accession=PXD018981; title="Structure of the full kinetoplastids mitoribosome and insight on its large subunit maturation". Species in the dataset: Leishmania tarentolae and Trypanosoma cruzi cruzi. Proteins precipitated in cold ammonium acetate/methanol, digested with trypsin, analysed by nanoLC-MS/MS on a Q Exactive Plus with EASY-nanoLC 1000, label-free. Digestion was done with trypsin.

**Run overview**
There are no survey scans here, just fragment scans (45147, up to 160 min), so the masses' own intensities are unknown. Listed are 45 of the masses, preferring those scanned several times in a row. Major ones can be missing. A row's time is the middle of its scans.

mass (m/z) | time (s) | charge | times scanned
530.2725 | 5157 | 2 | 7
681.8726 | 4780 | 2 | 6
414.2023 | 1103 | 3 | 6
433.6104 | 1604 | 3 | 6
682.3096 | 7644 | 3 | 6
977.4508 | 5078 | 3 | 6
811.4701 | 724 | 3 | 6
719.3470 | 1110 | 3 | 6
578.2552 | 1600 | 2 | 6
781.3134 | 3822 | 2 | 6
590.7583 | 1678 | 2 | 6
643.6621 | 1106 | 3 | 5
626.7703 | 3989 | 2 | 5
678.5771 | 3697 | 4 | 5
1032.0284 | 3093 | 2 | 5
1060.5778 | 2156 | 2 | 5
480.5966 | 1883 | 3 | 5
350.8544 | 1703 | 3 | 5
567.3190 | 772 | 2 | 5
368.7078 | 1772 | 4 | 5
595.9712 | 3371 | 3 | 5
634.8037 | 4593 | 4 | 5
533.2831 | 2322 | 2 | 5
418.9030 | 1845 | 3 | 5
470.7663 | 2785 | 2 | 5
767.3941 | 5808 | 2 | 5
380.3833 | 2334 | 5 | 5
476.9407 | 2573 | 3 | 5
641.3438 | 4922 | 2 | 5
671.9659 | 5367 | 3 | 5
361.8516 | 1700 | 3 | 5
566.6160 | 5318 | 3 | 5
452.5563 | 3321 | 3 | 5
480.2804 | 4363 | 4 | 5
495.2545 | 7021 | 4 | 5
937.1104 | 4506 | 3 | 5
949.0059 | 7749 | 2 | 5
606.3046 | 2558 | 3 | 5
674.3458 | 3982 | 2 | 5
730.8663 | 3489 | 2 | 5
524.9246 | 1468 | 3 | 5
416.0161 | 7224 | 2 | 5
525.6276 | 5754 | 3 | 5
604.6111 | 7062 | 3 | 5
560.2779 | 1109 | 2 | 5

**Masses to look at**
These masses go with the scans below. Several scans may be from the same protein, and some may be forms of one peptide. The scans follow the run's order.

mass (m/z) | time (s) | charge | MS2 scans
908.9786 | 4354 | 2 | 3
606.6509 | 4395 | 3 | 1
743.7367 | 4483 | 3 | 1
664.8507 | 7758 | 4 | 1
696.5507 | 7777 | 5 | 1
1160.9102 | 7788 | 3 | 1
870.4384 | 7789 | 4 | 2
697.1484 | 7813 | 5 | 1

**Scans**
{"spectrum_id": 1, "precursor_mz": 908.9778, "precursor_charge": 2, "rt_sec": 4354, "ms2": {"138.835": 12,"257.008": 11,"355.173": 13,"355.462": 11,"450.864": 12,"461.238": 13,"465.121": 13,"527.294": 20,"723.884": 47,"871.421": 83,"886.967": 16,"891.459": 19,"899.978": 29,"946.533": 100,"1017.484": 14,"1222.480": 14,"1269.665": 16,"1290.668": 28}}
Fragment ions: 461.238 y4, 946.533 y9, 1290.668 y13, 723.884 y14²⁺ +R, 527.294 b5, 871.421 b9, 1269.665 b13, 899.978 parent-H2O²⁺
Call: VVGDRGTADATILSANTR
Match confidence: 90%

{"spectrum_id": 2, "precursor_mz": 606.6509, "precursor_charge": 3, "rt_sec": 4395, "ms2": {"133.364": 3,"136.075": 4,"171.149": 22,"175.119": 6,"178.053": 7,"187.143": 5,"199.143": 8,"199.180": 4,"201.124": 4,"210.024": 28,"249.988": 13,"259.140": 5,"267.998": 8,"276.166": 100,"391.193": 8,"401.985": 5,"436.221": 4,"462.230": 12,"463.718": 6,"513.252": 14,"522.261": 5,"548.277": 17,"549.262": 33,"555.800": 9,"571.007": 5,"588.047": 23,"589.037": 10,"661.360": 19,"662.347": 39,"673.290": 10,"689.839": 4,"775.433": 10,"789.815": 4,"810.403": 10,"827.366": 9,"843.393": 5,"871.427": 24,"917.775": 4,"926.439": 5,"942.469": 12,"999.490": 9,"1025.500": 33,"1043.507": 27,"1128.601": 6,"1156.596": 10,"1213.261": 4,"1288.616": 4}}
Fragment ions: 175.119 y1 +R, 276.166 y2 +T, 391.193 y3 +N[Deamidated], 462.230 y4 +A, 549.262 y5 +S, 662.347 y6 +L, 775.433 y7 +I, 810.403 y16²⁺, 199.143 b2 +VV, 871.427 b9, 436.221 b9²⁺, 942.469 b10 +A, 1043.507 b11 +T, 522.261 b11²⁺, 1156.596 b12 +I, 259.140 y2-NH3, 1025.500 b11-H2O, 513.252 b11-H2O²⁺, 171.149 a2, 1128.601 a12, 201.124 int. LS
Call: VVGDRGTADATILSAN[Deamidated]TR
Match confidence: 99%

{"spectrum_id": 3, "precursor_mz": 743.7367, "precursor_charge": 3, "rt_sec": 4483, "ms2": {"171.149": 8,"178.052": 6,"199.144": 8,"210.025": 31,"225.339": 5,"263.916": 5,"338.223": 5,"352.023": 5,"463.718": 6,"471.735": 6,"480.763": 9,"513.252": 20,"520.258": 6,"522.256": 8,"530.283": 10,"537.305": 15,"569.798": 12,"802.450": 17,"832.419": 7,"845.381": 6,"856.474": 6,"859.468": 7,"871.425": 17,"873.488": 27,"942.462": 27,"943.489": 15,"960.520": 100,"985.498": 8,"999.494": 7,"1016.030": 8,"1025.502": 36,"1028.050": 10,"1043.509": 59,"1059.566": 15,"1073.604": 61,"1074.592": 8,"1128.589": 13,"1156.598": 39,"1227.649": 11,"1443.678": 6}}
Relative to scan 2, this peptide measures about 411.26 Da heavier. The peaks in common include scan 2's b2, b9, b10, b11, b11²⁺ and b12. Moved by the same mass, divided by the ion's charge: that scan's y3 to 802.450 (y7 here), y4 to 873.488 (y8 here), y5 to 960.520 (y9 here), y6 to 1073.604 (y10 here), y16²⁺ to 1016.030 (y20²⁺ here).
Fragment ions: 802.450 y7, 873.488 y8 +A, 960.520 y9 +S, 480.763 y9²⁺, 1073.604 y10 +L, 537.305 y10²⁺, 1016.030 y20²⁺, 199.144 b2 +VV, 871.425 b9, 942.462 b10 +A, 471.735 b10²⁺, 1043.509 b11 +T, 522.256 b11²⁺, 1156.598 b12 +I, 985.498 b20²⁺, 943.489 y9-NH3, 1025.502 b11-H2O, 513.252 b11-H2O²⁺, 569.798 b12-H2O²⁺, 171.149 a2
Call: VVGDRGTADATILSANTRGNLK
Match confidence: 90%

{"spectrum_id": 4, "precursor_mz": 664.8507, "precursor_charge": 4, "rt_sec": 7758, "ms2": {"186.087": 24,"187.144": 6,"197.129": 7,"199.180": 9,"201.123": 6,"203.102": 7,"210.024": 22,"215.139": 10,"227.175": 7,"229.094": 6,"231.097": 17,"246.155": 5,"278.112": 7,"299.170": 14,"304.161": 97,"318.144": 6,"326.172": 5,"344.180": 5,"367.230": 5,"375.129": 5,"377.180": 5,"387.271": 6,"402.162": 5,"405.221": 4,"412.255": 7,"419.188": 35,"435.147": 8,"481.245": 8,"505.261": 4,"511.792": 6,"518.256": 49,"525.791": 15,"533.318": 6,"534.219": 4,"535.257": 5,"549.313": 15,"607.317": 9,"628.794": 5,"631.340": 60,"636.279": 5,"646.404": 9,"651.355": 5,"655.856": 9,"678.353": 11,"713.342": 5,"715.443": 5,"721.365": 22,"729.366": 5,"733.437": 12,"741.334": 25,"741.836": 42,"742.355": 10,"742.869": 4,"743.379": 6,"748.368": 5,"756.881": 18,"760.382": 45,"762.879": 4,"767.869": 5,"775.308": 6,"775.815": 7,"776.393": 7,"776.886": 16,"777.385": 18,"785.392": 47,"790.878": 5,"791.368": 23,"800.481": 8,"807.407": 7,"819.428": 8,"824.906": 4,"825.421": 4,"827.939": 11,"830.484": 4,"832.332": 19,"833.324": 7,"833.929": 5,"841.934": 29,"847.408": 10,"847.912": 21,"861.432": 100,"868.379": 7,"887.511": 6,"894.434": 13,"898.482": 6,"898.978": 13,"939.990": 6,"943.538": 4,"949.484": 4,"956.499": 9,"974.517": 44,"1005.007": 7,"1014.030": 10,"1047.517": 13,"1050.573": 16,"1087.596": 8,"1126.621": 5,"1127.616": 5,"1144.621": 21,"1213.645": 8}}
Fragment ions: 304.161 y2 +ER, 419.188 y3 +D, 518.256 y4 +V, 631.340 y5 +L, 760.382 y6 +E, 861.432 y7 +T, 974.517 y8 +L, 1087.596 y9 +L, 1144.621 y10 +G, 533.318 b5, 646.404 b6 +I, 733.437 b7 +S, 830.484 b8 +P, 887.511 b9 +G, 1050.573 b10 +Y, 525.791 b10²⁺, 1213.645 b11 +Y, 607.317 b11²⁺, 405.221 b11³⁺, 721.365 b13²⁺ +NN, 481.245 b13³⁺, 756.881 b14²⁺ +A, 785.392 b15²⁺ +G, 841.934 b16²⁺ +L, 898.482 b17²⁺ +L, 402.162 y3-NH3, 956.499 y8-H2O, 1126.621 y10-H2O, 748.368 b14-NH3²⁺, 776.393 b15-H2O²⁺, 776.886 b15-NH3²⁺, 939.990 b18-H2O²⁺, 1005.007 b19-NH3²⁺, 186.087 int. NA, 187.144 int. LT-CO, 197.129 int. LT-H2O, 199.180 int. LL-CO, 201.123 int. IS, 203.102 int. TE-CO, 215.139 int. LT, 227.175 int. LL, 229.094 int. NN, 231.097 int. TE, 278.112 int. YN, 318.144 int. PGY, 326.172 int. LTE-H2O, 344.180 int. LTE, 777.385 b15-NH3²⁺ 13C, 898.978 b17²⁺ 13C, 1127.616 y10-H2O 13C
Call: LKGPHISPGYYNNAGLLTELVDER
Match confidence: 99%

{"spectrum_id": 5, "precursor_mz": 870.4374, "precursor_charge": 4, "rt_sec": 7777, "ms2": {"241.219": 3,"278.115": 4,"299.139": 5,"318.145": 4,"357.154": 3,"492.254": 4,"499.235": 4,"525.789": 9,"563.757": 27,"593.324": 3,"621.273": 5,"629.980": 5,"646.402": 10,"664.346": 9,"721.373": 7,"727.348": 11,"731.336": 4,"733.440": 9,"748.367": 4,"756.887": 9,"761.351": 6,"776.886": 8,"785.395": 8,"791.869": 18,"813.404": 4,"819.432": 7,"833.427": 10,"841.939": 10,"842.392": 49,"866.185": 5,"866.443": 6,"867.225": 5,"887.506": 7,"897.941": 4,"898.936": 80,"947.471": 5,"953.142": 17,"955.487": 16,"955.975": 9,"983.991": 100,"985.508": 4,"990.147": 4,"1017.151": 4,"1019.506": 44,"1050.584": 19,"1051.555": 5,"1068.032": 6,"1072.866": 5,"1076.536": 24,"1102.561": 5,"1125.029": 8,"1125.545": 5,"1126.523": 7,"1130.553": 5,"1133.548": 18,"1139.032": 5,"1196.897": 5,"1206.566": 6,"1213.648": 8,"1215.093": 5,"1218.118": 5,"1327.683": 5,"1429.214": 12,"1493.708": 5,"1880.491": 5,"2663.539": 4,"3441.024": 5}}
Against scan 4, this peptide measures about 822.35 Da heavier. The peaks in common include scan 4's b9, b10, b10²⁺, b11, b13²⁺, b14²⁺, b15²⁺ and b16²⁺. Moved by the same mass: scan 4's y2 to 1126.523 (y9 here).
Fragment ions: 499.235 y8²⁺, 1126.523 y9 +E, 563.757 y9²⁺, 621.273 y10²⁺ +D, 727.348 y12²⁺ +LV, 791.869 y13²⁺ +E, 842.392 y14²⁺ +T, 898.936 y15²⁺ +L, 955.487 y16²⁺ +L, 983.991 y17²⁺ +G, 1019.506 y18²⁺ +A, 1076.536 y19²⁺ +N, 1133.548 y20²⁺ +N, 1215.093 y21²⁺ +Y, 646.402 b6, 733.440 b7 +S, 887.506 b9 +PG, 1050.584 b10 +Y, 525.789 b10²⁺, 1213.648 b11 +Y, 1327.683 b12 +N, 664.346 b12²⁺, 721.373 b13²⁺ +N, 756.887 b14²⁺ +A, 785.395 b15²⁺ +G, 841.939 b16²⁺ +L, 1068.032 y19-NH3²⁺, 1125.029 y20-NH3²⁺, 1206.566 y21-NH3²⁺, 748.367 b14-NH3²⁺, 776.886 b15-NH3²⁺, 833.427 b16-NH3²⁺, 866.185 parent-NH3⁴⁺, 278.115 int. YN, 318.145 int. PGY, 357.154 int. NNAG, 866.443 parent-NH3⁴⁺ 13C
Call: LKGPHISPGYYNNAGLLTELVDERGFC[Carbamidomethyl]NTSR
Match confidence: 99%

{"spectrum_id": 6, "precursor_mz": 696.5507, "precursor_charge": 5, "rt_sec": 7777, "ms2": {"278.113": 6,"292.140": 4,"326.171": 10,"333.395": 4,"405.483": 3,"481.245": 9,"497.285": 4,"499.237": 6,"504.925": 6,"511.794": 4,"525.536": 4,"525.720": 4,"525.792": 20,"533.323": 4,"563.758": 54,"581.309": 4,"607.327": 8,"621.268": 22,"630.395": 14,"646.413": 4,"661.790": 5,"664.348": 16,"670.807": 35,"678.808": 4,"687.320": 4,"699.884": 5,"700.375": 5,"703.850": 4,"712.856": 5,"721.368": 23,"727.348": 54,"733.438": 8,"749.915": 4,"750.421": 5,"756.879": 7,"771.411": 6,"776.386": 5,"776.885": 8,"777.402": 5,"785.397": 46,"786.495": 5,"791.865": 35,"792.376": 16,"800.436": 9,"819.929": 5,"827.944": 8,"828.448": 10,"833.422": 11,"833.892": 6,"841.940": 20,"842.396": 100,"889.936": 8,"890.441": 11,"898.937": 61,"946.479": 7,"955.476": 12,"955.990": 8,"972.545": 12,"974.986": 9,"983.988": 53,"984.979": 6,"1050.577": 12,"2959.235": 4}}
The same neutral mass as scan 5, at another charge and at about the same time. Shared peaks include scan 5's y9²⁺, y10²⁺, y12²⁺, y13²⁺, y14²⁺, y15²⁺, y16²⁺ and y17²⁺.
Fragment ions: 499.237 y8²⁺, 563.758 y9²⁺ +E, 621.268 y10²⁺ +D, 670.807 y11²⁺ +V, 727.348 y12²⁺ +L, 791.865 y13²⁺ +E, 842.396 y14²⁺ +T, 898.937 y15²⁺ +L, 955.476 y16²⁺ +L, 983.988 y17²⁺ +G, 533.323 b5, 646.413 b6 +I, 733.438 b7 +S, 1050.577 b10 +PGY, 525.792 b10²⁺, 607.327 b11²⁺ +Y, 664.348 b12²⁺ +N, 721.368 b13²⁺ +N, 481.245 b13³⁺, 756.879 b14²⁺ +A, 504.925 b14³⁺, 785.397 b15²⁺ +G, 841.940 b16²⁺ +L, 889.936 y15-H2O²⁺, 946.479 y16-H2O²⁺, 974.986 y17-H2O²⁺, 712.856 b13-NH3²⁺, 776.386 b15-H2O²⁺, 776.885 b15-NH3²⁺, 833.422 b16-NH3²⁺, 278.113 int. YN, 292.140 int. GPH, 890.441 y15-H2O²⁺ 13C
Call: LKGPHISPGYYNNAGLLTELVDERGFC[Carbamidomethyl]NTSR
Match confidence: 99%

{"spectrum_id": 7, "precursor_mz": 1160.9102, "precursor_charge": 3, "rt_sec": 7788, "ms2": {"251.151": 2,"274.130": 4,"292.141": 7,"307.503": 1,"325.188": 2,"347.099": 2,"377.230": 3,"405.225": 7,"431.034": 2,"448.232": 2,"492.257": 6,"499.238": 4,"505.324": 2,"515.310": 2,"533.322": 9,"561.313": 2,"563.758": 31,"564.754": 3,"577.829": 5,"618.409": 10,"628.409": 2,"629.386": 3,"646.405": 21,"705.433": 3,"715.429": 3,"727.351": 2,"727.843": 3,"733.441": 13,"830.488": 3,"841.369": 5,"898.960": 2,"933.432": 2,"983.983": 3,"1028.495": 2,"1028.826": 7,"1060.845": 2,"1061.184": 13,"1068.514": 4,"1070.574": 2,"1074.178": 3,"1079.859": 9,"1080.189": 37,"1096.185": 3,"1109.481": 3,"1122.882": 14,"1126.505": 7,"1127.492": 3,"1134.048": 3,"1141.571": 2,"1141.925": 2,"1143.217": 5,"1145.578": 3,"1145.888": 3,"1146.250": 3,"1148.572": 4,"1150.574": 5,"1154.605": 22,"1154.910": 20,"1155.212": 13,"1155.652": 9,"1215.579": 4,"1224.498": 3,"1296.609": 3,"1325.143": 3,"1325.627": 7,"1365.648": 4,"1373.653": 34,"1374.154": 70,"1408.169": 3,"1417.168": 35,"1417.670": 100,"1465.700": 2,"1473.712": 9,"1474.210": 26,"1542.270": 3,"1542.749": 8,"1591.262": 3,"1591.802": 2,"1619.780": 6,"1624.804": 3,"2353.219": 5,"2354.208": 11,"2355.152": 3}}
Fragment ions: 841.369 y7, 499.238 y8²⁺ +R, 1126.505 y9 +E, 563.758 y9²⁺, 727.351 y12²⁺ +LVD, 983.983 y17²⁺, 1134.048 y20²⁺ +NN[Deamidated]A, 1215.579 y21²⁺ +Y, 1325.627 y23²⁺ +GY, 1374.154 y24²⁺ +P, 1417.670 y25²⁺ +S, 1474.210 y26²⁺ +I, 1542.749 y27²⁺ +H, 1591.262 y28²⁺ +P, 1061.184 y28³⁺, 1619.780 y29²⁺ +G, 1080.189 y29³⁺, 1122.882 y30³⁺ +K, 533.322 b5, 646.405 b6 +I, 733.441 b7 +S, 830.488 b8 +P, 898.960 b17²⁺, 1070.574 b20²⁺ +TEL, 2354.208 b22 +VD, 1109.481 y9-NH3, 1224.498 y10-NH3, 1068.514 y19-NH3²⁺, 1365.648 y24-NH3²⁺, 1465.700 y26-NH3²⁺, 515.310 b5-H2O, 628.409 b6-H2O, 629.386 b6-NH3, 715.429 b7-H2O, 505.324 a5, 618.409 a6, 1154.910 parent-NH3³⁺, 251.151 int. HI, 292.141 int. GPH, 405.225 int. GPHI
Call: LKGPHISPGYYNN[Deamidated]AGLLTELVDERGFC[Carbamidomethyl]NTSR picked at isotope +1
Match confidence: 45%
Lower-ranked matches: LKGPHISPGYYN[Deamidated]NAGLLTELVDERGFC[Carbamidomethyl]NTSR picked at isotope +1 [45%]

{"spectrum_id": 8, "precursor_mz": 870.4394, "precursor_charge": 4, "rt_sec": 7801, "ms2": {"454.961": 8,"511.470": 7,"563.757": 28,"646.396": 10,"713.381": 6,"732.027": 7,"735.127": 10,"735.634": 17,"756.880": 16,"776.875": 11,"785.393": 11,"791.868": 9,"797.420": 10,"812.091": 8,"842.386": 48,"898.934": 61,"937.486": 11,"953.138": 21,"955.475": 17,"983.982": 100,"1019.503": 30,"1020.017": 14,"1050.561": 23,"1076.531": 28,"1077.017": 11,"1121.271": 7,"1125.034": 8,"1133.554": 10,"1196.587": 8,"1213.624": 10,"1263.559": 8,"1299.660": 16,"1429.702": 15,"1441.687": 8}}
The same precursor as scan 5 and at about the same time. The peaks in common include scan 5's y13²⁺, y14²⁺, y15²⁺, y16²⁺, y17²⁺, y18²⁺, y19²⁺ and y20²⁺.
Fragment ions: 563.757 y9²⁺, 791.868 y13²⁺, 842.386 y14²⁺ +T, 898.934 y15²⁺ +L, 955.475 y16²⁺ +L, 983.982 y17²⁺ +G, 1019.503 y18²⁺ +A, 1076.531 y19²⁺ +N, 1133.554 y20²⁺ +N, 646.396 b6, 1050.561 b10, 1213.624 b11 +Y, 756.880 b14²⁺ +NNA, 785.393 b15²⁺ +G, 1125.034 y20-NH3²⁺, 776.875 b15-NH3²⁺
Call: LKGPHISPGYYNNAGLLTELVDERGFC[Carbamidomethyl]NTSR
Match confidence: 90%

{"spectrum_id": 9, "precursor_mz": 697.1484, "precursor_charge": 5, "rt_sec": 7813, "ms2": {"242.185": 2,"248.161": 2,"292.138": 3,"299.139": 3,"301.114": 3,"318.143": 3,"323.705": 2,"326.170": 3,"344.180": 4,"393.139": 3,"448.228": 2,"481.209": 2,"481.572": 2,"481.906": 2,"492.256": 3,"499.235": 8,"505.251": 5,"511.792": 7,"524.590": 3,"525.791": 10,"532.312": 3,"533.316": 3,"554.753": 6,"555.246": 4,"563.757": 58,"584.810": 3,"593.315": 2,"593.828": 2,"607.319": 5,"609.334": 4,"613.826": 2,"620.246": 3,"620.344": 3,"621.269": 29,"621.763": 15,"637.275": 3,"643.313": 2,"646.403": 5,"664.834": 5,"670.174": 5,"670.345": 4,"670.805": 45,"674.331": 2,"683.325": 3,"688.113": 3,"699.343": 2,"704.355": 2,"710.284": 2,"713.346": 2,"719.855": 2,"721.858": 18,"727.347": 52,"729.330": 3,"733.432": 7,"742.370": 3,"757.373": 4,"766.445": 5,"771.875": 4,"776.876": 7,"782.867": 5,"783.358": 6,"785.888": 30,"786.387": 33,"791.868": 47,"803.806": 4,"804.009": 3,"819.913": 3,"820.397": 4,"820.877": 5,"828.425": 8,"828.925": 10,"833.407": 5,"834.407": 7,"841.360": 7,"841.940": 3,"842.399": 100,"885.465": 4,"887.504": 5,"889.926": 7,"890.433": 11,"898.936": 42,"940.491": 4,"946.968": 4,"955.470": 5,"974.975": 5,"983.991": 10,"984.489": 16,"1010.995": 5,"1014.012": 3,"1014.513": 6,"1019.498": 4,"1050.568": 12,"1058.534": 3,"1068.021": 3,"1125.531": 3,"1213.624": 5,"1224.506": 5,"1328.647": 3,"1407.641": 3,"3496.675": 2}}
Fragment ions: 637.275 y5, 841.360 y7 +GF, 499.235 y8²⁺ +R, 563.757 y9²⁺ +E, 621.269 y10²⁺ +D, 670.805 y11²⁺ +V, 727.347 y12²⁺ +L, 791.868 y13²⁺ +E, 842.399 y14²⁺ +T, 898.936 y15²⁺ +L, 955.470 y16²⁺ +L, 983.991 y17²⁺ +G, 1019.498 y18²⁺ +A, 242.185 b2 +LK, 533.316 b5 +GPH, 646.403 b6 +I, 323.705 b6²⁺, 733.432 b7 +S, 887.504 b9 +PG, 1050.568 b10 +Y, 525.791 b10²⁺, 1213.624 b11 +Y, 607.319 b11²⁺, 1328.647 b12 +N[Deamidated], 664.834 b12²⁺, 721.858 b13²⁺ +N, 481.572 b13³⁺, 757.373 b14²⁺ +A, 505.251 b14³⁺, 785.888 b15²⁺ +G, 1014.012 b19²⁺, 828.425 b23³⁺, 620.246 y5-NH3, 554.753 y9-H2O²⁺, 555.246 y9-NH3²⁺, 1224.506 y10-NH3, 782.867 y13-H2O²⁺, 783.358 y13-NH3²⁺, 889.926 y15-H2O²⁺, 890.433 y15-NH3²⁺, 946.968 y16-NH3²⁺, 974.975 y17-H2O²⁺, 1010.995 y18-NH3²⁺, 1068.021 y19-NH3²⁺, 1125.531 y20-NH3²⁺, 713.346 b13-NH3²⁺, 776.876 b15-H2O²⁺, 833.407 b16-H2O²⁺, 940.491 b18-H2O²⁺, 292.138 int. GPH, 301.114 int. N[Deamidated]NA, 318.143 int. PGY, 326.170 int. LTE-H2O, 344.180 int. LTE, 393.139 int. YN[Deamidated]N, 481.209 int. PGYY, 481.906 b13³⁺ 13C, 786.387 b15²⁺ 13C, 984.489 y17²⁺ 13C, 1014.513 b19²⁺ 13C
Call: LKGPHISPGYYN[Deamidated]NAGLLTELVDERGFC[Carbamidomethyl]NTSR picked at isotope +2
Match confidence: 85%
Lower-ranked matches: another sequence or form [15%]

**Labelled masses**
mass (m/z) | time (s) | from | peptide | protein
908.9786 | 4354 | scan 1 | VVGDRGTADATILSANTR | AMP-dependent synthetase/ligase domain-containing protein (A0A2V2X0Y5)
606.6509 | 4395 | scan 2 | VVGDRGTADATILSAN[Deamidated]TR | AMP-dependent synthetase/ligase domain-containing protein (A0A2V2X0Y5)
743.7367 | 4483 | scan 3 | VVGDRGTADATILSANTRGNLK | AMP-dependent synthetase/ligase domain-containing protein (A0A2V2X0Y5)
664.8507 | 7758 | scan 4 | LKGPHISPGYYNNAGLLTELVDER | AMP-dependent synthetase/ligase domain-containing protein (A0A2V2X0Y5)
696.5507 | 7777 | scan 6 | LKGPHISPGYYNNAGLLTELVDERGFC[Carbamidomethyl]NTSR | AMP-dependent synthetase/ligase domain-containing protein (A0A2V2X0Y5)
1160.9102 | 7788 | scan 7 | LKGPHISPGYYNN[Deamidated]AGLLTELVDERGFC[Carbamidomethyl]NTSR picked at isotope +1 (uncertain) | AMP-dependent synthetase/ligase domain-containing protein (A0A2V2X0Y5)
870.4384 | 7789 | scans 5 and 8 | LKGPHISPGYYNNAGLLTELVDERGFC[Carbamidomethyl]NTSR | AMP-dependent synthetase/ligase domain-containing protein (A0A2V2X0Y5)
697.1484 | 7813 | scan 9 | LKGPHISPGYYN[Deamidated]NAGLLTELVDERGFC[Carbamidomethyl]NTSR picked at isotope +2 | AMP-dependent synthetase/ligase domain-containing protein (A0A2V2X0Y5)

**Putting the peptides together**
- Scans 1, 2, 3, 4, 5, 6, 7, 8 and 9: 4 peptides of AMP-dependent synthetase/ligase domain-containing protein (C3747_41g67, A0A2V2X0Y5, Trypanosoma cruzi). These scans cover residues 450-502 of its 520 residues.